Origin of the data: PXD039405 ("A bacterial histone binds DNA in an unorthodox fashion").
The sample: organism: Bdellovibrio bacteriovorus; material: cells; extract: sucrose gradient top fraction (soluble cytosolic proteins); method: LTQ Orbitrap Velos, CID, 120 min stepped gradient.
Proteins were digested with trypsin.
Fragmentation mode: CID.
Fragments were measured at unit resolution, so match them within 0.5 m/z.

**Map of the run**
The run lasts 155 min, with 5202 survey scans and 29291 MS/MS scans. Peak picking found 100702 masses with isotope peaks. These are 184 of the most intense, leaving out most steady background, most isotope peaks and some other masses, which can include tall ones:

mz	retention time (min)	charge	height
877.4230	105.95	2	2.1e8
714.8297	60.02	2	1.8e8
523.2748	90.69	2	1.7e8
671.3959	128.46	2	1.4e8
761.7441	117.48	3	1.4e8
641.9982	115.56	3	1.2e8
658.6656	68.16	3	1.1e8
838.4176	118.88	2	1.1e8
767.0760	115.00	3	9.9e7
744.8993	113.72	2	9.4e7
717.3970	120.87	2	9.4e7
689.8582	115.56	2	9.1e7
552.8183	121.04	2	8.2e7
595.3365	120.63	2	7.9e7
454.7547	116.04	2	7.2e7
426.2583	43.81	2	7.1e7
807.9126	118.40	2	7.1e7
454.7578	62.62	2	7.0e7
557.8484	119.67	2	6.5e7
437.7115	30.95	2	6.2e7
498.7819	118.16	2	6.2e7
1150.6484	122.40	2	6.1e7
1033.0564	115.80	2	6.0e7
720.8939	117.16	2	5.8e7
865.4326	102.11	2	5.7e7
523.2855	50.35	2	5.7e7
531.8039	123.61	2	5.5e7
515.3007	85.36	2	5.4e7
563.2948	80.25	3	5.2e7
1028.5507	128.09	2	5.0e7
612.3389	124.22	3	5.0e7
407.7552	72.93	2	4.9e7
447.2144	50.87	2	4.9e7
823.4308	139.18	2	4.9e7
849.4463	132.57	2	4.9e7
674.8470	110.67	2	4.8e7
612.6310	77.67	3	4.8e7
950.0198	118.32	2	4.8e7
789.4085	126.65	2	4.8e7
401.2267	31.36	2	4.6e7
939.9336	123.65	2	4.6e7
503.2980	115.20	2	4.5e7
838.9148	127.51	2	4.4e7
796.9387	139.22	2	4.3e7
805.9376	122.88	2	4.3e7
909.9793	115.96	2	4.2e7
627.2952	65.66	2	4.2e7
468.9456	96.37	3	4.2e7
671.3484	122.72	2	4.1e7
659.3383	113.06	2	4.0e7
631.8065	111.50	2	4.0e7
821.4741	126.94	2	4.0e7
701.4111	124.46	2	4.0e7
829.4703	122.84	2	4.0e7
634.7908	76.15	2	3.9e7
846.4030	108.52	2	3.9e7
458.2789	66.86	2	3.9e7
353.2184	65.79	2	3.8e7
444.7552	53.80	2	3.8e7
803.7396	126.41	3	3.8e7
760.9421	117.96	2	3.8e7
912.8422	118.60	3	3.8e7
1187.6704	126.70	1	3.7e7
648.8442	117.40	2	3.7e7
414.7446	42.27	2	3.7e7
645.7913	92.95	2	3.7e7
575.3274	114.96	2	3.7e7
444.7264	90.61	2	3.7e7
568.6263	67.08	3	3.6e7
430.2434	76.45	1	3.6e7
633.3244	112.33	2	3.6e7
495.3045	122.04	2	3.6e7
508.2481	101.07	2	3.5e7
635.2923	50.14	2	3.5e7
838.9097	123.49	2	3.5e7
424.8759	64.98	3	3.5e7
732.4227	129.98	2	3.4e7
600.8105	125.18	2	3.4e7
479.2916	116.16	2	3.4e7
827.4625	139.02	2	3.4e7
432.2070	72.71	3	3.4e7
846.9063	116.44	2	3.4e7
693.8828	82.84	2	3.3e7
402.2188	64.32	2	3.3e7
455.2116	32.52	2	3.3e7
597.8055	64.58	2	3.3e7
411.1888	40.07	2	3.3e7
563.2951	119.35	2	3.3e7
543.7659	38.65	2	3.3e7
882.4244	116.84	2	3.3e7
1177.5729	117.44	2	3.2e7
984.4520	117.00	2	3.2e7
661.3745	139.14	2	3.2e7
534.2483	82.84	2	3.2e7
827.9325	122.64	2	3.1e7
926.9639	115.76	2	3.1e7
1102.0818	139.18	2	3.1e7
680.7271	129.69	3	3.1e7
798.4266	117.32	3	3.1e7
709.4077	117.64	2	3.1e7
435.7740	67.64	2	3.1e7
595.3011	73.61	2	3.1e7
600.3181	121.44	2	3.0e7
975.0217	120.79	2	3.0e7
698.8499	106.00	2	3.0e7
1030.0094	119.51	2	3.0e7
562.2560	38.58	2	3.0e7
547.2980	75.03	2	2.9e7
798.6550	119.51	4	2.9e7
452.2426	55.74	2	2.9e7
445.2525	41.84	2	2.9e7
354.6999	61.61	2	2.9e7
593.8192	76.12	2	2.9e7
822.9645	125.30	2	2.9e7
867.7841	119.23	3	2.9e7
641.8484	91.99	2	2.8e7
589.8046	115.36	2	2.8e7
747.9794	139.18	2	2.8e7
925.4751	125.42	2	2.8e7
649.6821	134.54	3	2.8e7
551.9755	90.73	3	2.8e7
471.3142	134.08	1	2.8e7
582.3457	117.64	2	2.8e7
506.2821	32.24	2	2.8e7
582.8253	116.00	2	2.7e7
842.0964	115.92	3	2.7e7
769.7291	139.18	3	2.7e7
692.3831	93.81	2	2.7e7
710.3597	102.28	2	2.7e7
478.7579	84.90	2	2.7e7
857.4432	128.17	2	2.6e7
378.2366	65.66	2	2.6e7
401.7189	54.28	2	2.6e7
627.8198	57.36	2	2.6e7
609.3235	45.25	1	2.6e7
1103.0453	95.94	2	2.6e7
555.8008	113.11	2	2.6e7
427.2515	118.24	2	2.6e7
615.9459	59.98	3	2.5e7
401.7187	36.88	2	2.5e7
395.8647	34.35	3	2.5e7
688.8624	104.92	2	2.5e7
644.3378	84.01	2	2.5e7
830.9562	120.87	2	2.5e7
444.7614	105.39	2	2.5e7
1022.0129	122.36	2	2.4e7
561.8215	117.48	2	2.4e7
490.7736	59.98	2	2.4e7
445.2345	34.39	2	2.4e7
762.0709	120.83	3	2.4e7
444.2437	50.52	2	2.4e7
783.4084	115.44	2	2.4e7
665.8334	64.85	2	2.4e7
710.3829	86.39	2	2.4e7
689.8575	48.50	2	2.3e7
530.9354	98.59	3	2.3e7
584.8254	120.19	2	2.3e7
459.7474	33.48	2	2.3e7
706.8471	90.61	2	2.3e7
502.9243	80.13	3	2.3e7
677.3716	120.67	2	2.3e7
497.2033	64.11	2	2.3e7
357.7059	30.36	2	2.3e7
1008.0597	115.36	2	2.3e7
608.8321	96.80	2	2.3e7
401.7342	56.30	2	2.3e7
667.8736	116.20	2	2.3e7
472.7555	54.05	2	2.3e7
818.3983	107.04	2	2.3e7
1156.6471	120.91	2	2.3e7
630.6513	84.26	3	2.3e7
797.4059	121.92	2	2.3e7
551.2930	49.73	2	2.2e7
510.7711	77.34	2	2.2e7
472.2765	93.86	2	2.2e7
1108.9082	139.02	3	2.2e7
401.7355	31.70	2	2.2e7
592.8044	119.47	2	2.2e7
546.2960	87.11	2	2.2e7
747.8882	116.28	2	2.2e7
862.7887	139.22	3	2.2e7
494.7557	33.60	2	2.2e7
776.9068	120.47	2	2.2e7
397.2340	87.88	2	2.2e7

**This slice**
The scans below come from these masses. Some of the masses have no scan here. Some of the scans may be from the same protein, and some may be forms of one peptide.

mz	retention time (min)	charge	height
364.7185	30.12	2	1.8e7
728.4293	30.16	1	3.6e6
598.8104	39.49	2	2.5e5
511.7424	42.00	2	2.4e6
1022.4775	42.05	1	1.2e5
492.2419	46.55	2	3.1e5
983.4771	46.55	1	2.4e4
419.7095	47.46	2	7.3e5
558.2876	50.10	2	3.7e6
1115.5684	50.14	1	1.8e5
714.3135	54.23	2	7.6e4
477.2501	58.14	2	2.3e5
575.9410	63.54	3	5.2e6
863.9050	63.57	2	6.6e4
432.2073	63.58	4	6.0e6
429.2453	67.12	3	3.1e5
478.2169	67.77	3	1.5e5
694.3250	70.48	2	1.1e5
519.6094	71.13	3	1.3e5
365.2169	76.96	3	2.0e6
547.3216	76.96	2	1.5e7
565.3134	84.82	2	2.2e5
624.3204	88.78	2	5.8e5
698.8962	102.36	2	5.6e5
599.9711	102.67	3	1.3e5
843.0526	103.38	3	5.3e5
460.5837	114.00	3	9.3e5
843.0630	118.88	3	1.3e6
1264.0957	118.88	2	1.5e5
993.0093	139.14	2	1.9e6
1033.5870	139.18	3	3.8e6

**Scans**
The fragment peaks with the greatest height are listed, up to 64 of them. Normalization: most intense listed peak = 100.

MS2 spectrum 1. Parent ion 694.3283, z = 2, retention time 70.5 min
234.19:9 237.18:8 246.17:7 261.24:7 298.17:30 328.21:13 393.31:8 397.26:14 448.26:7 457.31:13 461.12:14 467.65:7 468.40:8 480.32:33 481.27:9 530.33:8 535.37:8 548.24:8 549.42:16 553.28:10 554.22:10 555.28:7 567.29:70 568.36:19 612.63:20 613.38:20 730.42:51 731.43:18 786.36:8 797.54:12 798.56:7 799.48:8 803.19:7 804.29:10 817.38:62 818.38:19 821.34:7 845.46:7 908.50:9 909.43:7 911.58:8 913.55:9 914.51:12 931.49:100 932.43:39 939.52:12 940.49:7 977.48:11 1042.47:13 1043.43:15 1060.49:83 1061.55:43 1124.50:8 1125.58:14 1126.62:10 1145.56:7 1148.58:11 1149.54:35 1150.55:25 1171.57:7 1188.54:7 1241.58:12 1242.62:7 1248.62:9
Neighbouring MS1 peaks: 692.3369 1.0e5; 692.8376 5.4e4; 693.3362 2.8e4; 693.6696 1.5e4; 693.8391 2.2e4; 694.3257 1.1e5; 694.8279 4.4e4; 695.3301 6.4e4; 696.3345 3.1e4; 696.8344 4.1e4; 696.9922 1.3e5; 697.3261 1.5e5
Assignments: y2 at 246.17 | b4 at 328.21 | y3 at 393.31 | b5 at 457.31 | y4 at 480.32 | y4 13C at 481.27 | y5-H2O at 549.42 | b6-H2O at 553.28 | y5 at 567.29 | y5 13C at 568.36 | y6 at 730.42 | y6 13C at 731.43 | y7-H2O at 799.48 | b8-NH3 at 804.29 | y7 at 817.38 | y7 13C at 818.38 | b8 at 821.34 | b9 at 908.50 | y8-H2O at 913.55 | y8-NH3 at 914.51 | y8 at 931.49 | y8 13C at 932.43 | b10-H2O at 977.48 | y9-H2O at 1042.47 | y9 at 1060.49 | y9 13C at 1061.55 | b11-H2O at 1124.50 | b11-NH3 at 1125.58 | b11-NH3 13C at 1126.62 | y10-NH3 at 1171.57 | y10 at 1188.54 | b12 at 1241.58
Peptide: AGAQENSYSSFVK
How sure: 0.99
Protein: GP-PDE domain-containing protein (Bd2198, Q6ML24)

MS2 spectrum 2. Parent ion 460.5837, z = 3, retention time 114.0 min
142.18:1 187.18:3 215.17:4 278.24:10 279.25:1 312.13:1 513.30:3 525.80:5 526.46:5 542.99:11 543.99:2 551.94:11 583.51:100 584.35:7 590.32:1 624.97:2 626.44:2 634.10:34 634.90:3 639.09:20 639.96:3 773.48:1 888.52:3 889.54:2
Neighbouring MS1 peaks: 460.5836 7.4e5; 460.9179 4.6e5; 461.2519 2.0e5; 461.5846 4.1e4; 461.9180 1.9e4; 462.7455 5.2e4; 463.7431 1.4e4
Assignments: a2 at 187.18 | b2 at 215.17 | y2 at 278.24 | y9^2 at 525.80 | b10-H2O^2 at 542.99 | b10^2 at 551.94 | y10^2 at 583.51 | b5 at 590.32 | y11-H2O^2 at 624.97 | y11^2 at 634.10
Peptide: LTDFLAGIRDMK
How sure: 0.90
Protein: Small ribosomal subunit protein uS2 (rpsB, Q6MGY6)

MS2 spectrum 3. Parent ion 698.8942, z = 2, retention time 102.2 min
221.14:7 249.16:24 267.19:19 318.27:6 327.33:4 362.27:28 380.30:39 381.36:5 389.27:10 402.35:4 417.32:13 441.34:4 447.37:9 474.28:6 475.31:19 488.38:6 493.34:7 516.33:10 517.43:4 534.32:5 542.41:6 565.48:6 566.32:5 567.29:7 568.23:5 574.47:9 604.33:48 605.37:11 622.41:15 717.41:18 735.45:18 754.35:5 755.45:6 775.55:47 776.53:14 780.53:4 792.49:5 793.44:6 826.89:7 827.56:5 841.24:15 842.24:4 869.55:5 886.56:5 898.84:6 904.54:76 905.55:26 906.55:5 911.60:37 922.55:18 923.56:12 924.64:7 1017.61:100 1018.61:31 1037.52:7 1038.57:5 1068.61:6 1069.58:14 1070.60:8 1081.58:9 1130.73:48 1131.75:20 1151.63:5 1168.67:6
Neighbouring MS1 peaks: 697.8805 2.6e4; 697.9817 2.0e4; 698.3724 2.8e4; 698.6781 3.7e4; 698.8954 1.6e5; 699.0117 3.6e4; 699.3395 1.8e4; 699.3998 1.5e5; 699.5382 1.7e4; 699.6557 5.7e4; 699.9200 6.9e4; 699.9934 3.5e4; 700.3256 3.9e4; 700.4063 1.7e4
Assignments: b2-H2O at 249.16 | b2 at 267.19 | y3-H2O at 327.33 | b3-H2O at 362.27 | b3 at 380.30 | b3 13C at 381.36 | y4 at 402.35 | b4-H2O at 475.31 | b4 at 493.34 | y5 at 565.48 | b5-H2O at 604.33 | b5-H2O 13C at 605.37 | b5 at 622.41 | b6-H2O at 717.41 | b6 at 735.45 | y7 at 775.55 | y7 13C at 776.53 | y8-H2O at 886.56 | y8 at 904.54 | y8 13C at 905.55 | y9 at 1017.61 | y9 13C at 1018.61 | y10 at 1130.73 | y10 13C at 1131.75 | b10 at 1151.63
Peptide: EHIIEIPYGVVK
How sure: 0.99
Protein: Mannose-1-phosphate guanyltransferase (Bd1685, Q6MME9)

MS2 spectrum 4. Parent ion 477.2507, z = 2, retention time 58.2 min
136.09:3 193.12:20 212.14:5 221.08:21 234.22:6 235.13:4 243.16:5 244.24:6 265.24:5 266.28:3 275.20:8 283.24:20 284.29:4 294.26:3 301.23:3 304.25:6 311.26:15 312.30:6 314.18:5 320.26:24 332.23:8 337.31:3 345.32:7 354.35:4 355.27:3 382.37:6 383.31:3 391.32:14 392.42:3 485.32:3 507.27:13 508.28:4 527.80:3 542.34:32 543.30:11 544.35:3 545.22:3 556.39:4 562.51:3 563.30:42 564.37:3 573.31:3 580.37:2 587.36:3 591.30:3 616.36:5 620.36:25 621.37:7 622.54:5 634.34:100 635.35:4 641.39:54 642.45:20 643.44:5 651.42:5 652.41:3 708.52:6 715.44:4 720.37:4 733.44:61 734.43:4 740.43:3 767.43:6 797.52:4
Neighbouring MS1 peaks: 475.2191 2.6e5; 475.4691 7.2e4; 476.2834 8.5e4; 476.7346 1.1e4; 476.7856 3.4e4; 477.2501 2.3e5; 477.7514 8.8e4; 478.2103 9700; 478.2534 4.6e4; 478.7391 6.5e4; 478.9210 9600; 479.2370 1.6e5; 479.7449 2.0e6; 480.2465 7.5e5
Assignments: immonium Y at 136.09 | a2 at 193.12 | b2 at 221.08 | y2 at 234.22 | b3 at 320.26 | b4 at 391.32 | b4 13C at 392.42 | y5 at 563.30 | y5 13C at 564.37 | b6-H2O at 573.31 | b6 at 591.30 | y6-H2O at 616.36 | y6 at 634.34 | y6 13C at 635.35 | y7-H2O at 715.44 | b7 at 720.37 | y7 at 733.44 | y7 13C at 734.43
Peptide: GYVASLESK
How sure: 0.99
Protein: Tryptophan halogenase (prnA, Q6MN71)

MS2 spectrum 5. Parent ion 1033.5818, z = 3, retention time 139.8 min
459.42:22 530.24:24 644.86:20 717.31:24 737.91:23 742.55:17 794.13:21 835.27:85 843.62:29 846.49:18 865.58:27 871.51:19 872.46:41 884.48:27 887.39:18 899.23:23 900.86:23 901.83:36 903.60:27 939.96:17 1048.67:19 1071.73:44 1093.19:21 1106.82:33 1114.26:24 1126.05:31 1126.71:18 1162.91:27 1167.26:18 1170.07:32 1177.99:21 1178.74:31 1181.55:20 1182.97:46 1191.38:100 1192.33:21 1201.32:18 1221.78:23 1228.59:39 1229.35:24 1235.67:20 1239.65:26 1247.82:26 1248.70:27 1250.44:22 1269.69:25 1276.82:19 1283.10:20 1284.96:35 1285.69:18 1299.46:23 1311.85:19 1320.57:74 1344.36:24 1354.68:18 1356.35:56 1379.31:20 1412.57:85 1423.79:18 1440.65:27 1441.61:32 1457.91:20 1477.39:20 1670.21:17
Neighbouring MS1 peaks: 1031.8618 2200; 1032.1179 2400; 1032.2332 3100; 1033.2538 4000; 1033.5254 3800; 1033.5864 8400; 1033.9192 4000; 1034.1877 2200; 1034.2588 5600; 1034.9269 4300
Assignments: none
Peptide: unidentified

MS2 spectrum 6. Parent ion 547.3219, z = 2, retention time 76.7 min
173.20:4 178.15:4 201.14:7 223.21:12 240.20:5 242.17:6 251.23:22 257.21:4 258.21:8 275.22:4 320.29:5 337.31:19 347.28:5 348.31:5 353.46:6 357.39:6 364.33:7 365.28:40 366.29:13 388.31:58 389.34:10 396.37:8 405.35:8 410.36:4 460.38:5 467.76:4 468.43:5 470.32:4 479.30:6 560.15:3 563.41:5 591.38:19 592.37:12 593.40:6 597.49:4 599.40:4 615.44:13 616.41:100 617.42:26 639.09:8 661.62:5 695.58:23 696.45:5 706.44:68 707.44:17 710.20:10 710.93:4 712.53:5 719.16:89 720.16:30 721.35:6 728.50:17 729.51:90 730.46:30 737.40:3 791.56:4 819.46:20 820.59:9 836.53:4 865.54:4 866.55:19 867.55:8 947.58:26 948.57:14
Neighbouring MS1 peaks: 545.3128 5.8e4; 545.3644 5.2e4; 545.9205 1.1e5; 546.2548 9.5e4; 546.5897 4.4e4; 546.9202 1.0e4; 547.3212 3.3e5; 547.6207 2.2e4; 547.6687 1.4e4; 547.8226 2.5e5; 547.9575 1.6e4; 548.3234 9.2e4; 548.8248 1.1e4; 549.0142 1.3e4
Assignments: y2-H2O at 257.21 | y2-NH3 at 258.21 | y2 at 275.22 | a4 at 337.31 | b4-H2O at 347.28 | b4 at 365.28 | b4 13C at 366.29 | y3 at 388.31 | y3 13C at 389.34 | b5-H2O at 460.38 | a6 at 563.41 | b6 at 591.38 | y5-NH3 at 599.40 | y5 at 616.41 | y5 13C at 617.42 | b7 at 706.44 | b7 13C at 707.44 | y6-NH3 at 712.53 | y6 at 729.51 | y6 13C at 730.46 | a8 at 791.56 | b8 at 819.46 | b8 13C at 820.59 | y7 at 866.55 | y7 13C at 867.55 | b9 at 947.58 | b9 13C at 948.57
Peptide: GGIHIIDLQK
How sure: 0.99
Protein: Small ribosomal subunit protein uS2 (rpsB, Q6MGY6)

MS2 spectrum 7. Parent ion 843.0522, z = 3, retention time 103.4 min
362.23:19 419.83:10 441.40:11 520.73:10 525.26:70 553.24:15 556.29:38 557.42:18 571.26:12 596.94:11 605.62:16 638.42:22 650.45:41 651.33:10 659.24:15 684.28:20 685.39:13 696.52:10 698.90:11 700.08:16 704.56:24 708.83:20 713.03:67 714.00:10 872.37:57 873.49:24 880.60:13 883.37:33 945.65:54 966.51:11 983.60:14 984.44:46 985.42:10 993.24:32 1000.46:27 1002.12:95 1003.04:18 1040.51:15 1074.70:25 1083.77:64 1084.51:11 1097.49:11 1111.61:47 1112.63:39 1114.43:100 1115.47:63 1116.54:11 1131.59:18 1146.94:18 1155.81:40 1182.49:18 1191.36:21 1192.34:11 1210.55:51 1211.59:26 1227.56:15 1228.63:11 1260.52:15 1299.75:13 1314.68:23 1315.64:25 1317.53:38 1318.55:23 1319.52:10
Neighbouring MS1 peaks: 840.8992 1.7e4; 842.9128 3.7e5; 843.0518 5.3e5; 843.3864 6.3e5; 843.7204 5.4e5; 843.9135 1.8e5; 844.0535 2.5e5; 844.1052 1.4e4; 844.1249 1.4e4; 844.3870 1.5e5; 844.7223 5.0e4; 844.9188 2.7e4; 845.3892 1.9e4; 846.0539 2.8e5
Assignments: y4 at 362.23 | b8^2 at 419.83 | b10^2 at 520.73 | y5 at 525.26 | b5 at 553.24 | b11^2 at 556.29 | b12-H2O^2 at 596.94 | b12^2 at 605.62 | y6 at 638.42 | y12^2 at 659.24 | b14^2 at 698.90 | y13^2 at 708.83 | y8 at 883.37 | b18^2 at 945.65 | y9 at 984.44 | y9 13C at 985.42 | b19^2 at 1002.12 | b10 at 1040.51 | b20-H2O^2 at 1074.70 | b20^2 at 1083.77 | b11 at 1111.61 | b11 13C at 1112.63 | y10-NH3 at 1114.43 | y10-NH3 13C at 1115.47 | y10 at 1131.59 | b22^2 at 1155.81 | b12 at 1210.55 | b12 13C at 1211.59 | y11 at 1260.52 | y12 at 1317.53 | y12 13C at 1318.55
Peptide: HTSINGEVSDAVGEM[Oxidation]TNMIYGSAK
How sure: 0.85
Other possibilities: HTSINGEVSDAVGEMTNM[Oxidation]IYGSAK 0.15
Protein: Putative chemotaxis protein CheX (cheX, Q6MM24)

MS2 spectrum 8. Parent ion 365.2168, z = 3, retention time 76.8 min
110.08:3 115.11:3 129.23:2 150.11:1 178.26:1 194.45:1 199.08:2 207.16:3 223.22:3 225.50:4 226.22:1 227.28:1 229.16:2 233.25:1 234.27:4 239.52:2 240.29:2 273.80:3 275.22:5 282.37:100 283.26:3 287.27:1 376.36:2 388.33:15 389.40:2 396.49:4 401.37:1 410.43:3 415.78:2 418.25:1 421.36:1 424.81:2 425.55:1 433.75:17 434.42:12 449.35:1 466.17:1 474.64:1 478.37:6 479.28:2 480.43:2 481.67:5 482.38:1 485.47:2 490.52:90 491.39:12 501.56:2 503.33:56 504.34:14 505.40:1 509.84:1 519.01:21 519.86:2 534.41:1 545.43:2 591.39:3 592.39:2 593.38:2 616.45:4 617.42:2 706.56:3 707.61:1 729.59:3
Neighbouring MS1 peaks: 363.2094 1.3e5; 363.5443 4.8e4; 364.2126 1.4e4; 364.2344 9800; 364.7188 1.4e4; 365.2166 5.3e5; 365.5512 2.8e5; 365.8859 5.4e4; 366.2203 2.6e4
Same neutral mass as scan 6, at another charge and at about the same time. Shared peaks include scan 6's b6, b7, y2, y3, y5 and y6.
Assignments: immonium H at 110.08 | b2 at 115.11 | y2 at 275.22 | y3 at 388.33 | y3 13C at 389.40 | b8^2 at 410.43 | y7^2 at 433.75 | b5 at 478.37 | b5 13C at 479.28 | y8^2 at 490.52 | y4 at 503.33 | y4 13C at 504.34 | y9^2 at 519.01 | b6 at 591.39 | y5 at 616.45 | y5 13C at 617.42 | b7 at 706.56 | b7 13C at 707.61 | y6 at 729.59
Peptide: GGIHIIDLQK
How sure: 0.99
Protein: Small ribosomal subunit protein uS2 (rpsB, Q6MGY6)

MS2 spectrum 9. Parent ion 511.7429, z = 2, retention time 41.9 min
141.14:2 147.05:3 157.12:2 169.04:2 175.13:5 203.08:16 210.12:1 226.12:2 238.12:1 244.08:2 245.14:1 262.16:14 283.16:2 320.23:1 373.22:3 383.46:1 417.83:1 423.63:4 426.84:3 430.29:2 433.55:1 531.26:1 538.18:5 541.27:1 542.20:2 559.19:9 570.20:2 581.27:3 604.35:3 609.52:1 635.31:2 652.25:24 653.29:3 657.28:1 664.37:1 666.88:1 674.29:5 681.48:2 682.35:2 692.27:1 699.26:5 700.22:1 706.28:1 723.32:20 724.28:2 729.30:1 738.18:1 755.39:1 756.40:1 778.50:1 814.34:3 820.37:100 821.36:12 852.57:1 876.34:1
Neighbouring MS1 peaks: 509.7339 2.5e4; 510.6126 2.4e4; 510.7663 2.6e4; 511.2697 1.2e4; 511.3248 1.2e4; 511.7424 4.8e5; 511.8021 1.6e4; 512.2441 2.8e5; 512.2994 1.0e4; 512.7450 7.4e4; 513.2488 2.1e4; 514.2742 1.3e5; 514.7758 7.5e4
Assignments: y1 at 147.05 | a2 at 175.13 | b2 at 203.08 | y2 at 262.16 | y3-H2O at 373.22 | y4 at 538.18 | a6 at 604.35 | y5 at 652.25 | y5 13C at 653.29 | y6 at 723.32 | y6 13C at 724.28 | y7 at 820.37 | y7 13C at 821.36
Peptide: TTPANFEDK
How sure: 0.99
Protein: Uncharacterized protein (Bd2456, Q6MKE2)

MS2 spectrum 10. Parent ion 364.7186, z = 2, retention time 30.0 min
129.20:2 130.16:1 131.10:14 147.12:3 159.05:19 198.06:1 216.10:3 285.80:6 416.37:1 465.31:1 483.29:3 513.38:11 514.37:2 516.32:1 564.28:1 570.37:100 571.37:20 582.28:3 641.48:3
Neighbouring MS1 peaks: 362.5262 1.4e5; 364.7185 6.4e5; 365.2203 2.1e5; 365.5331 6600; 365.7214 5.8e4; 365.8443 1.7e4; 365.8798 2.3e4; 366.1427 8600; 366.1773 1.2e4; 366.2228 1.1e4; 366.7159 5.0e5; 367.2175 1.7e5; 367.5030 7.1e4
Assignments: a2 at 131.10 | y1 at 147.12 | b2 at 159.05 | b3-H2O at 198.06 | b3 at 216.10 | y6^2 at 285.80 | b6 at 483.29 | y5 at 513.38 | y5 13C at 514.37 | b7-H2O at 564.28 | y6 at 570.37 | y6 13C at 571.37 | b7 at 582.28 | y7 at 641.48
Peptide: SAGPAVVK
How sure: 0.99
Protein: Small ribosomal subunit protein uS2 (rpsB, Q6MGY6)

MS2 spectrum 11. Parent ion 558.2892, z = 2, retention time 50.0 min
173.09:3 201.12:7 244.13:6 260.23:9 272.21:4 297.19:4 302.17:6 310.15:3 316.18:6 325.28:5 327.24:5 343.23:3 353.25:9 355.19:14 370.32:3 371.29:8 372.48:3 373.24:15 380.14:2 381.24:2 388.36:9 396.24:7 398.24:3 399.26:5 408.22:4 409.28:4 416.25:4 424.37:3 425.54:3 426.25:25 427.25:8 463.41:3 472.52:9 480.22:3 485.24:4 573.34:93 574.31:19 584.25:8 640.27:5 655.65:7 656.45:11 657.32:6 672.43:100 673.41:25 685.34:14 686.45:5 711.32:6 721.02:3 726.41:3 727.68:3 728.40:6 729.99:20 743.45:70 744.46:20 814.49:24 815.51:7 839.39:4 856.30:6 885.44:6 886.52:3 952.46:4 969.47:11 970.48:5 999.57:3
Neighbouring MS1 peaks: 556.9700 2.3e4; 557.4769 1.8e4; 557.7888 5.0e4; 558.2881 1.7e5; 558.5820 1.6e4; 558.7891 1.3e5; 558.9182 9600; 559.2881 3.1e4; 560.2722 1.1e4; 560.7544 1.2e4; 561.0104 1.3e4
Assignments: b2 at 173.09 | y2 at 260.23 | b3 at 302.17 | b4-H2O at 355.19 | y3-H2O at 370.32 | y3-NH3 at 371.29 | y3-NH3 13C at 372.48 | b4 at 373.24 | y3 at 388.36 | b5-H2O at 426.25 | b5-H2O 13C at 427.25 | y9^2 at 472.52 | y5 at 573.34 | y5 13C at 574.31 | b7-NH3 at 640.27 | b7 at 657.32 | y6 at 672.43 | y6 13C at 673.41 | b8-NH3 at 711.32 | y7-NH3 at 726.41 | b8 at 728.40 | y7 at 743.45 | y7 13C at 744.46 | y8 at 814.49 | y8 13C at 815.51 | b9-NH3 at 839.39 | b9 at 856.30 | b10-NH3 at 952.46 | b10 at 969.47 | b10 13C at 970.48
Peptide: GDEAAVNAQLK
How sure: 0.99
Protein: Uncharacterized protein (Bd2456, Q6MKE2)

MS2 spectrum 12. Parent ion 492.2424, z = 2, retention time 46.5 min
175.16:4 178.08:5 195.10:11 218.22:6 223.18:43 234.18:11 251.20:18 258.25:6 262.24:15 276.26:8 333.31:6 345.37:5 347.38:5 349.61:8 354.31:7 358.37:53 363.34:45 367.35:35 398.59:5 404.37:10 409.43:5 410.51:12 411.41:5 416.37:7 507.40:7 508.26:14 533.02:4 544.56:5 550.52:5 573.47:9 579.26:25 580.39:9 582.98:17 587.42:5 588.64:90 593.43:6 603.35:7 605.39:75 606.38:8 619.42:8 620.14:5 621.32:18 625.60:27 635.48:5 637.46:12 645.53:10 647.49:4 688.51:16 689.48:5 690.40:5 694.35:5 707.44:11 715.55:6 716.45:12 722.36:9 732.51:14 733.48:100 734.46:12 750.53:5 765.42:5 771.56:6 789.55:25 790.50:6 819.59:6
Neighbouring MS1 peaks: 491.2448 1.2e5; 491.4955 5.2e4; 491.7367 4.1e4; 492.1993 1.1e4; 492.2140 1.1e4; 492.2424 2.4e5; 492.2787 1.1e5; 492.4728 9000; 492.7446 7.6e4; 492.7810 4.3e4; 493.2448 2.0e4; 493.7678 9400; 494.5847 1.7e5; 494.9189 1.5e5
Assignments: y1 at 175.16 | a2 at 223.18 | b2-NH3 at 234.18 | b2 at 251.20 | y2 at 262.24 | y6-H2O^2 at 358.37 | y3 at 363.34 | y6^2 at 367.35 | b4 at 508.26 | y5-H2O at 587.42 | b5-H2O at 603.35 | y5 at 605.39 | y5 13C at 606.38 | b5 at 621.32 | y6-H2O at 715.55 | y6-NH3 at 716.45 | b6 at 722.36 | y6 at 733.48 | y6 13C at 734.46
Peptide: SYQELTSR
How sure: 0.99
Protein: Tryptophan halogenase (prnA, Q6MN71)

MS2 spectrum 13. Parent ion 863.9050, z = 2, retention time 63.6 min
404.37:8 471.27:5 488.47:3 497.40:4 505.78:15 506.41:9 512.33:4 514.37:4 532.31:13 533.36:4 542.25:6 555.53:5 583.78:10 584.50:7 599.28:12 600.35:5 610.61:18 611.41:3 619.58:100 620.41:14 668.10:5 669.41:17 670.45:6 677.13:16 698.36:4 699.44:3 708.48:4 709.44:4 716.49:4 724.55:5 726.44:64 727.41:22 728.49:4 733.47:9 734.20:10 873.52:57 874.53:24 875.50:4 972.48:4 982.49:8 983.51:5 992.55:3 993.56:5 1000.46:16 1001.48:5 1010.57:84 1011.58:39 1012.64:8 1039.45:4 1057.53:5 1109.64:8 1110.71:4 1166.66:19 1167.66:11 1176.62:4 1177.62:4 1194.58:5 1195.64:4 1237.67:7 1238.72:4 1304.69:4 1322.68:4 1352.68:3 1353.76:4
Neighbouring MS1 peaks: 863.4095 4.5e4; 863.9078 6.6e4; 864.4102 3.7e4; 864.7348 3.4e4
Assignments: y3 at 404.37 | b4-H2O at 471.27 | y8^2 at 505.78 | y4-H2O at 514.37 | y4 at 532.31 | y4 13C at 533.36 | b5-H2O at 542.25 | y9^2 at 555.53 | y10^2 at 583.78 | b6-H2O at 599.28 | y11-H2O^2 at 610.61 | y11^2 at 619.58 | y5 at 669.41 | y5 13C at 670.45 | y12^2 at 677.13 | b7-H2O at 698.36 | y6-H2O at 708.48 | y6-NH3 at 709.44 | b7 at 716.49 | y6 at 726.44 | y6 13C at 727.41 | y13^2 at 733.47 | y7 at 873.52 | y7 13C at 874.53 | b9-H2O at 982.49 | b9-H2O 13C at 983.51 | y8-H2O at 992.55 | y8-NH3 at 993.56 | b9 at 1000.46 | b9 13C at 1001.48 | y8 at 1010.57 | y8 13C at 1011.58 | b10-H2O at 1039.45 | b10 at 1057.53 | y9 at 1109.64 | y9 13C at 1110.71 | y10 at 1166.66 | y10 13C at 1167.66 | b11-H2O at 1176.62 | b11 at 1194.58 | b11 13C at 1195.64 | y11 at 1237.67 | y11 13C at 1238.72 | b12-H2O at 1304.69 | b12 at 1322.68 | y12 at 1352.68
Peptide: EMLDAGVHFGHQTQR picked at isotope +1
How sure: 0.90
Protein: Small ribosomal subunit protein uS2 (rpsB, Q6MGY6)

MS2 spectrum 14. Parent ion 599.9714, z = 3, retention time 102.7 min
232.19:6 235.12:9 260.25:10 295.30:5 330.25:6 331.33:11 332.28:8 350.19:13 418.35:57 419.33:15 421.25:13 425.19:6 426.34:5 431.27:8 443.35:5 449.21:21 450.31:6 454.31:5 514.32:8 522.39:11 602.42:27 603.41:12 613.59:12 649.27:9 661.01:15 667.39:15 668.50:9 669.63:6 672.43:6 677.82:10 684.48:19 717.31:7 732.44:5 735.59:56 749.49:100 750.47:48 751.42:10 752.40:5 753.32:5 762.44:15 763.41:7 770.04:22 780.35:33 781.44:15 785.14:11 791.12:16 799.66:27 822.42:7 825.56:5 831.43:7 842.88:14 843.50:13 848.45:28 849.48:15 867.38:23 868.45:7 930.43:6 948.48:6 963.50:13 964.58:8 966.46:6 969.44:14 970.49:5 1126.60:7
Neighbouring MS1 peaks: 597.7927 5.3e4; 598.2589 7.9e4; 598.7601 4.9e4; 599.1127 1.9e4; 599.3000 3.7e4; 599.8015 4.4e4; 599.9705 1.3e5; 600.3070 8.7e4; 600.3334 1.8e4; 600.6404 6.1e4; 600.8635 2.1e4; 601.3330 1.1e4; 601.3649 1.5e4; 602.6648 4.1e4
Assignments: y2 at 260.25 | y11^2 at 613.59 | y6-NH3 at 667.39 | b6 at 672.43 | y12^2 at 677.82 | y6 at 684.48 | y13^2 at 735.59 | b14^2 at 770.04 | y14^2 at 799.66 | y7 at 831.43 | y15^2 at 842.88 | y8 at 930.43 | y10 at 1126.60
Peptide: LSQDEVPVVFHDGDLK
How sure: 0.99
Protein: GP-PDE domain-containing protein (Bd2198, Q6ML24)

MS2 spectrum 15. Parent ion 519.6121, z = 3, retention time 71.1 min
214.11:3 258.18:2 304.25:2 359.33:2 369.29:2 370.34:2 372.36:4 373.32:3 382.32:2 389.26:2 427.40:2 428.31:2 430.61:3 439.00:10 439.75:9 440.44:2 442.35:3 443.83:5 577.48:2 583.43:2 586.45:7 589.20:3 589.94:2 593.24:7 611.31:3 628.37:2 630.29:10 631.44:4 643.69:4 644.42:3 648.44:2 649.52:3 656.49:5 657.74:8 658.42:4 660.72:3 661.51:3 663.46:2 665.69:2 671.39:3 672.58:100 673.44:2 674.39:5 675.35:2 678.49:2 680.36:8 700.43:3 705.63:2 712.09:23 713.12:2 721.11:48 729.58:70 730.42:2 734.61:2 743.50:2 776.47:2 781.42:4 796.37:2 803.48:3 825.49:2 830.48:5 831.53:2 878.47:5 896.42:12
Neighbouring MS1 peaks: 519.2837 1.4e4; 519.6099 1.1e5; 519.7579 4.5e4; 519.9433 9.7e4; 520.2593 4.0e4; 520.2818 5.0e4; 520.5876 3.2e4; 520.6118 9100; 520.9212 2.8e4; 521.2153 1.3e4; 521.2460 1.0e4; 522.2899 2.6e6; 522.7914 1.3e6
Assignments: b2 at 214.11 | y10^2 at 586.45 | b6-NH3 at 611.31 | b6 at 628.37 | y5 at 630.29 | y5 13C at 631.44 | y12^2 at 672.58 | y13^2 at 729.58 | y6 at 743.50 | y7 at 830.48 | y7 13C at 831.53
Peptide: VNGDEIVSIEEKPK
How sure: 0.99
Protein: Mannose-1-phosphate guanyltransferase (Bd1685, Q6MME9)

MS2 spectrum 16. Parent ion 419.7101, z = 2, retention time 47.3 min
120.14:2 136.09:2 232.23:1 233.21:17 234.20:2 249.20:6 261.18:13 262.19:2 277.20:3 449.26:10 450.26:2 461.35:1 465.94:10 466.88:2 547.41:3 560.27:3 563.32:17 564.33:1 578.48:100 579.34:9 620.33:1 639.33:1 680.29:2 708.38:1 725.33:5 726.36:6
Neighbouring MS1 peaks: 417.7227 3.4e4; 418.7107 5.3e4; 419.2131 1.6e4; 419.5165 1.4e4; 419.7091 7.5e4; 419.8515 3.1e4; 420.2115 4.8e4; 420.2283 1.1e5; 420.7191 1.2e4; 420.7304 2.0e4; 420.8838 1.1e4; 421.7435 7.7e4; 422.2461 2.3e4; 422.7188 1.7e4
Assignments: immonium F at 120.14 | a2 at 233.21 | b2 at 261.18 | y4 at 449.26 | y4 13C at 450.26 | b4 at 461.35 | y5-H2O at 560.27 | y5 at 578.48 | y5 13C at 579.34 | y6 at 725.33
Peptide: LFEAAC[Carbamidomethyl]K
How sure: 0.80

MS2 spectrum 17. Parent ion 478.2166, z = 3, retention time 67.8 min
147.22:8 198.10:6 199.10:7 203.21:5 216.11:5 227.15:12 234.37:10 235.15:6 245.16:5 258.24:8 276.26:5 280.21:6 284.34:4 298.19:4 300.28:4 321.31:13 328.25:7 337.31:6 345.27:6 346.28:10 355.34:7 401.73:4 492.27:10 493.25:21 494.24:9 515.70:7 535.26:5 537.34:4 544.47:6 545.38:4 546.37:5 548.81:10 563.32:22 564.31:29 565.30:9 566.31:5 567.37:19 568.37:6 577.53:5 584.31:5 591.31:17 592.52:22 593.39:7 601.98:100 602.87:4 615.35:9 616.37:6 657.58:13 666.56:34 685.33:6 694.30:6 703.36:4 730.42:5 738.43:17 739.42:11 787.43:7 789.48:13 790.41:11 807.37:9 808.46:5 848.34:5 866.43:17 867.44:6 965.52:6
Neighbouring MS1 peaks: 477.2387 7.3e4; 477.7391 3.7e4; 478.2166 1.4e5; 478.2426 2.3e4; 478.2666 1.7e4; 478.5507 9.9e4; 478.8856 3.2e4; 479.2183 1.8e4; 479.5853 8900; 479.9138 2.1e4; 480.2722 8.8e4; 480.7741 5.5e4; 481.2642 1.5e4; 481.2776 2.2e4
Assignments: y1 at 147.22 | a2 at 203.21 | y2 at 234.37 | y5^2 at 284.34 | y3 at 321.31 | b3-H2O at 328.25 | b3 at 346.28 | y9^2 at 544.47 | y5 at 567.37 | y5 13C at 568.37 | b10-H2O^2 at 591.31 | y10^2 at 601.98 | y11-H2O^2 at 657.58 | y11^2 at 666.56 | b6-H2O at 685.33 | b6 at 703.36 | y6 at 730.42 | y7 at 787.43 | b7 at 866.43 | b7 13C at 867.44 | b8 at 965.52
Peptide: TEDHYGYVFSSK
How sure: 0.99
Protein: Tryptophan halogenase (prnA, Q6MN71)

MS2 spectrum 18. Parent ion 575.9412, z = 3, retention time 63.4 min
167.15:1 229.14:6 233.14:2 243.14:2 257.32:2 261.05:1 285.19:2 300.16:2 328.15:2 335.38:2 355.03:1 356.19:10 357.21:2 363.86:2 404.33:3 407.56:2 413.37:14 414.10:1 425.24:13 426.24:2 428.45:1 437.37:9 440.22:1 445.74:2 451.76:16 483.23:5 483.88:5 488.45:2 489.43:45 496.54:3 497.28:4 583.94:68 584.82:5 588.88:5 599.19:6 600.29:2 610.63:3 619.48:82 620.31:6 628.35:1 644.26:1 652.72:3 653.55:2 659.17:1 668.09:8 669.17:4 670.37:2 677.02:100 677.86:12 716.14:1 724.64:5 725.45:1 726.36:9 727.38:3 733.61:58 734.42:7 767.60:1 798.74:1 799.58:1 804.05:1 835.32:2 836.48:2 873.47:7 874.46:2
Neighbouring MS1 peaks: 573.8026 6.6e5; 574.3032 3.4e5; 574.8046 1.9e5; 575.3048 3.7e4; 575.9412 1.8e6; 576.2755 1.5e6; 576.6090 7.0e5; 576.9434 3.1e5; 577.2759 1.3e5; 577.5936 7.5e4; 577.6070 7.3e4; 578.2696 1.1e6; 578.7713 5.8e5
Assignments: b2-H2O at 243.14 | y2-H2O at 285.19 | b3-H2O at 356.19 | b3-H2O 13C at 357.21 | y3 at 404.33 | y11^3 at 413.37 | y7^2 at 437.37 | y12^3 at 451.76 | y13^3 or b4 at 489.43 | y10^2 at 583.94 | b6-H2O at 599.19 | b6-H2O 13C at 600.29 | y11^2 at 619.48 | y12-H2O^2 at 668.09 | y12^2 at 677.02 | y6 at 726.36 | y6 13C at 727.38 | y13^2 at 733.61 | y7 at 873.47 | y7 13C at 874.46
Peptide: EMLDAGVHFGHQTQR
How sure: 0.99
Protein: Small ribosomal subunit protein uS2 (rpsB, Q6MGY6)

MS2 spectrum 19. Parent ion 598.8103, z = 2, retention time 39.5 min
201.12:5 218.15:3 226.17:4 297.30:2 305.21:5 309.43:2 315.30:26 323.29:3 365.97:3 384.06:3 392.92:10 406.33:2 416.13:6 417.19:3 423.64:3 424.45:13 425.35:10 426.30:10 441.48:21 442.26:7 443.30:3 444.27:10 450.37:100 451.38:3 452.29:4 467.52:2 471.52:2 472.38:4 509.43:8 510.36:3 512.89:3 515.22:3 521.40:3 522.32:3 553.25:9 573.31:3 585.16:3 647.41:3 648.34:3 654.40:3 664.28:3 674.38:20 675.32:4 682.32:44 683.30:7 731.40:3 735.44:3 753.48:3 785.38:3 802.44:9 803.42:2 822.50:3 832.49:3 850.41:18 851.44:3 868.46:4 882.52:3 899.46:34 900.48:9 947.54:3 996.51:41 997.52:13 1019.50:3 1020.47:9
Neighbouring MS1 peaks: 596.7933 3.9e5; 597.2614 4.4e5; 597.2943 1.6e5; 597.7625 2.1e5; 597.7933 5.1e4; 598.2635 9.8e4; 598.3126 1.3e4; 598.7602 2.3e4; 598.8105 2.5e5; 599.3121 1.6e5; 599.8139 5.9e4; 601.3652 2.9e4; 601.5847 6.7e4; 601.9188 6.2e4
Assignments: y2 at 218.15 | y3-H2O at 297.30 | y3 at 315.30 | y7-H2O^2 at 392.92 | y8-H2O^2 at 441.48 | y4 at 444.27 | y8^2 at 450.37 | y5 at 573.31 | y6 at 674.38 | y6 13C at 675.32 | b7-H2O at 735.44 | b7 at 753.48 | y7-NH3 at 785.38 | y7 at 802.44 | y7 13C at 803.42 | y8 at 899.46 | y8 13C at 900.48 | y9 at 996.51 | y9 13C at 997.52
Peptide: VTPPQTEEPAK
How sure: 0.99
Protein: Uncharacterized protein (Bd0874, Q6MPI0)

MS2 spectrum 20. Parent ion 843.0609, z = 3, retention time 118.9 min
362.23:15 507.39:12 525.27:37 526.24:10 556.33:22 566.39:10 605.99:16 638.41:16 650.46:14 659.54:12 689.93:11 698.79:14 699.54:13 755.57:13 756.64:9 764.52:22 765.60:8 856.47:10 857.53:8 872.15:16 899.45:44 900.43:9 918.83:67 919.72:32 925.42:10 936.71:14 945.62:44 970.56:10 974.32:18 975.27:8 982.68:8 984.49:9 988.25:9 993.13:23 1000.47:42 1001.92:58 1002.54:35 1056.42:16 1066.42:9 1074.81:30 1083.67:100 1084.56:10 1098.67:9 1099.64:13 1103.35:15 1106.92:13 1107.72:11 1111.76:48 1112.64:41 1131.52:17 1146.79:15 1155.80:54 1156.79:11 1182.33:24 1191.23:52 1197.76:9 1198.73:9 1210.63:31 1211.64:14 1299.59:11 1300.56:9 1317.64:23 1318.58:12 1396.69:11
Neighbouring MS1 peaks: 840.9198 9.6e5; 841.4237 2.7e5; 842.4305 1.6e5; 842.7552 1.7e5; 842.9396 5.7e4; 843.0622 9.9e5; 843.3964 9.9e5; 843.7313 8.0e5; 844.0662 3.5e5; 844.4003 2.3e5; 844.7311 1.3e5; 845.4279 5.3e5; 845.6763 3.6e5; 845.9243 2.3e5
The same precursor as scan 7, but 15 min later. A modification may sit on another residue here, which would move the fragments between the two sites. The peaks in common include scan 7's b20^2, b22^2, y4, y5, y6, y10, y12 and y12^2.
Assignments: y4 at 362.23 | y5 at 525.27 | y5 13C at 526.24 | b11^2 at 556.33 | y10^2 at 566.39 | b12^2 at 605.99 | y6 at 638.41 | y12-H2O^2 at 650.46 | y12^2 at 659.54 | b14-H2O^2 at 689.93 | b14^2 at 698.79 | b15-H2O^2 at 755.57 | b15^2 at 764.52 | b17^2 at 872.15 | y8 at 899.45 | y8 13C at 900.43 | b9 at 925.42 | b18^2 at 945.62 | y9-H2O at 982.68 | y19^2 at 988.25 | b19-H2O^2 at 993.13 | y9 at 1000.47 | b19^2 at 1001.92 | b20^2 at 1083.67 | y10 at 1131.52 | b22^2 at 1155.80 | b23^2 at 1191.23 | b12 at 1210.63 | b12 13C at 1211.64 | y12-H2O at 1299.59 | y12-H2O 13C at 1300.56 | y12 at 1317.64 | y12 13C at 1318.58 | b14 at 1396.69
Peptide: HTSINGEVSDAVGEMTNM[Oxidation]IYGSAK
How sure: 0.90
Protein: Putative chemotaxis protein CheX (cheX, Q6MM24)

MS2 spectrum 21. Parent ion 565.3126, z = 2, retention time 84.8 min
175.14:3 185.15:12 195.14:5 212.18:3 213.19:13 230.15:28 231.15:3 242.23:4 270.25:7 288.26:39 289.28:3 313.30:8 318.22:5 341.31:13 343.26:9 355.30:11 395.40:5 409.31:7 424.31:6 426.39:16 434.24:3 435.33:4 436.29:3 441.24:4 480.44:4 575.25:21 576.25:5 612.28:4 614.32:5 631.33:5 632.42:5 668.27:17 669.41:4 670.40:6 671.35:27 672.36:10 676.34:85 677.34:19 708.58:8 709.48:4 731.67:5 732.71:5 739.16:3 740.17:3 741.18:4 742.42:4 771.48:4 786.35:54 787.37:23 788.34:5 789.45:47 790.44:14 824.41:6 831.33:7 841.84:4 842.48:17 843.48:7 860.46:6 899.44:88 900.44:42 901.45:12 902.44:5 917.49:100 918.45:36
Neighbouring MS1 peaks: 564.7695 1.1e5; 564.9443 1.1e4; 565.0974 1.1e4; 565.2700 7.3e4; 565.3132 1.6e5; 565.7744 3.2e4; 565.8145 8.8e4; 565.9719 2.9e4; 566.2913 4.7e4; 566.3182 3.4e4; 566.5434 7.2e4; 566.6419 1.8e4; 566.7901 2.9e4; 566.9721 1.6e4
Assignments: y1 at 175.14 | a2 at 185.15 | b2-H2O at 195.14 | b2 at 213.19 | a3 at 242.23 | y2 at 288.26 | a4 at 313.30 | b4 at 341.31 | a5 at 426.39 | y5 at 575.25 | y5 13C at 576.25 | b7 at 670.40 | y6 at 676.34 | y6 13C at 677.34 | y7-H2O at 771.48 | y7 at 789.45 | y7 13C at 790.44 | b9-H2O at 824.41 | b9 at 842.48 | y8 at 860.46 | y9 at 917.49 | y9 13C at 918.45
Peptide: LVGALTDGDIR
How sure: 0.99
Protein: Mannose-1-phosphate guanyltransferase (Bd1685, Q6MME9)

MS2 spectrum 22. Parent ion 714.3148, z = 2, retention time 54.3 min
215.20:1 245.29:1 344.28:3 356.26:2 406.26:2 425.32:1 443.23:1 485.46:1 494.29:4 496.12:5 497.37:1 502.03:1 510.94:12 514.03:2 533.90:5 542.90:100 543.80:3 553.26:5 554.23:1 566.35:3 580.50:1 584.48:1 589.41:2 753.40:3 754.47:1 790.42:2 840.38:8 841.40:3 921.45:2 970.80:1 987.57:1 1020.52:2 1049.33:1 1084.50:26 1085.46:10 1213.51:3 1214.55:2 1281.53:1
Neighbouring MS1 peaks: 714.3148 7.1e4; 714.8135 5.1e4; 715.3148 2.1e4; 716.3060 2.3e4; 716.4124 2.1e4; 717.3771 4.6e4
Assignments: b2 at 215.20 | b3 at 344.28 | y3 at 406.26 | y8^2 at 494.29 | y9-H2O^2 at 533.90 | y9^2 at 542.90 | y4 at 553.26 | y4 13C at 554.23 | y6 at 753.40 | y6 13C at 754.47 | y7 at 840.38 | y7 13C at 841.40 | y9 at 1084.50 | y9 13C at 1085.46 | y10 at 1213.51 | y10 13C at 1214.55 | b11 at 1281.53
Peptide: TLEPM[Oxidation]SAEM[Oxidation]MQK
How sure: 0.90
Other possibilities: TLEPM[Oxidation]SAEMM[Oxidation]QK 0.10
Protein: Uncharacterized protein (Bd2456, Q6MKE2)

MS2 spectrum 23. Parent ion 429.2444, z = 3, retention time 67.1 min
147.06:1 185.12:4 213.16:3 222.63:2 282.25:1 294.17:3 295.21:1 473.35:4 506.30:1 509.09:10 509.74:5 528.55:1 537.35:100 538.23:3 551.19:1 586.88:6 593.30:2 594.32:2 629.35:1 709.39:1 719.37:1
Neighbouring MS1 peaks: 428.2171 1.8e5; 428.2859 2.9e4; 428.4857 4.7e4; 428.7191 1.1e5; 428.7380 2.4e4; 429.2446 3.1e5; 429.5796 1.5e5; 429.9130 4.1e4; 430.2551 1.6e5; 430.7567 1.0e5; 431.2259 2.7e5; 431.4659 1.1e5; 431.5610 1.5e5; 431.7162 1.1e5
Assignments: a2 at 185.12 | b2 at 213.16 | y8^2 at 473.35 | y9^2 at 509.09 | y10^2 at 537.35 | y11^2 at 586.88
Peptide: LVGALTDGDIRR
How sure: 0.90
Protein: Mannose-1-phosphate guanyltransferase (Bd1685, Q6MME9)

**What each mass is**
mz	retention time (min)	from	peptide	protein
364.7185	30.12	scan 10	SAGPAVVK	rpsB
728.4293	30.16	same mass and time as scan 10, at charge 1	SAGPAVVK	rpsB
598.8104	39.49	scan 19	VTPPQTEEPAK	Uncharacterized protein (Q6MPI0)
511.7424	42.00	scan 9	TTPANFEDK	Uncharacterized protein (Q6MKE2)
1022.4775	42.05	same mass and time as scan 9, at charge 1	TTPANFEDK	Uncharacterized protein (Q6MKE2)
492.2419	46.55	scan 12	SYQELTSR	prnA
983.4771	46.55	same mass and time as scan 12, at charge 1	SYQELTSR	prnA
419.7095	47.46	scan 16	LFEAAC[Carbamidomethyl]K (uncertain)	-
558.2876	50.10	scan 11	GDEAAVNAQLK	Uncharacterized protein (Q6MKE2)
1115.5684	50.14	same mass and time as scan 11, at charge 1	GDEAAVNAQLK	Uncharacterized protein (Q6MKE2)
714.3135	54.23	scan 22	TLEPM[Oxidation]SAEM[Oxidation]MQK (site uncertain)	Uncharacterized protein (Q6MKE2)
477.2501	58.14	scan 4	GYVASLESK	prnA
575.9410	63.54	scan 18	EMLDAGVHFGHQTQR	rpsB
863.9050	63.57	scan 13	EMLDAGVHFGHQTQR picked at isotope +1	rpsB
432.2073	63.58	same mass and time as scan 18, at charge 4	EMLDAGVHFGHQTQR	rpsB
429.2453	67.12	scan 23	LVGALTDGDIRR	Mannose-1-phosphate guanyltransferase (Q6MME9)
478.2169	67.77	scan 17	TEDHYGYVFSSK	prnA
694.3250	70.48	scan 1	AGAQENSYSSFVK	GP-PDE domain-containing protein (Q6ML24)
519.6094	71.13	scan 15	VNGDEIVSIEEKPK	Mannose-1-phosphate guanyltransferase (Q6MME9)
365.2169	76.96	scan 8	GGIHIIDLQK	rpsB
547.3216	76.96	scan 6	GGIHIIDLQK	rpsB
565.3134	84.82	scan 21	LVGALTDGDIR	Mannose-1-phosphate guanyltransferase (Q6MME9)
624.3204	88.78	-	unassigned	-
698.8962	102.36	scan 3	EHIIEIPYGVVK	Mannose-1-phosphate guanyltransferase (Q6MME9)
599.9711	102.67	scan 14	LSQDEVPVVFHDGDLK	GP-PDE domain-containing protein (Q6ML24)
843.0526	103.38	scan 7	HTSINGEVSDAVGEM[Oxidation]TNMIYGSAK (site uncertain)	cheX
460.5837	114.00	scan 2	LTDFLAGIRDMK	rpsB
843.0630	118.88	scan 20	HTSINGEVSDAVGEMTNM[Oxidation]IYGSAK	cheX
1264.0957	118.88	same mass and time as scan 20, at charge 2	HTSINGEVSDAVGEMTNM[Oxidation]IYGSAK	cheX
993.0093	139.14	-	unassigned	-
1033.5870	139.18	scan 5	unassigned	-

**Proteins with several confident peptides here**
- Scans 1 and 14: 2 peptides of GP-PDE domain-containing protein (Bd2198, Q6ML24). These scans cover residues 45-57 and 72-87 of its 265 residues.
- Scans 2, 6, 8, 10, 13 and 18: 4 peptides of Small ribosomal subunit protein uS2 (rpsB, Q6MGY6). These scans cover residues 8-22, 36-45, 144-155 and 273-280 of its 313 residues.
- Scans 3, 15, 21 and 23: 4 peptides of Mannose-1-phosphate guanyltransferase (Bd1685, Q6MME9). These scans cover residues 39-50 and 252-277 of its 350 residues.
- Scans 4, 12 and 17: 3 peptides of Tryptophan halogenase (prnA, Q6MN71). These scans cover residues 206-214, 287-298 and 491-498 of its 533 residues.
- Scans 9, 11 and 22: 3 peptides of Uncharacterized protein (Bd2456, Q6MKE2). These scans cover residues 149-157, 228-238 and 304-315 of its 345 residues.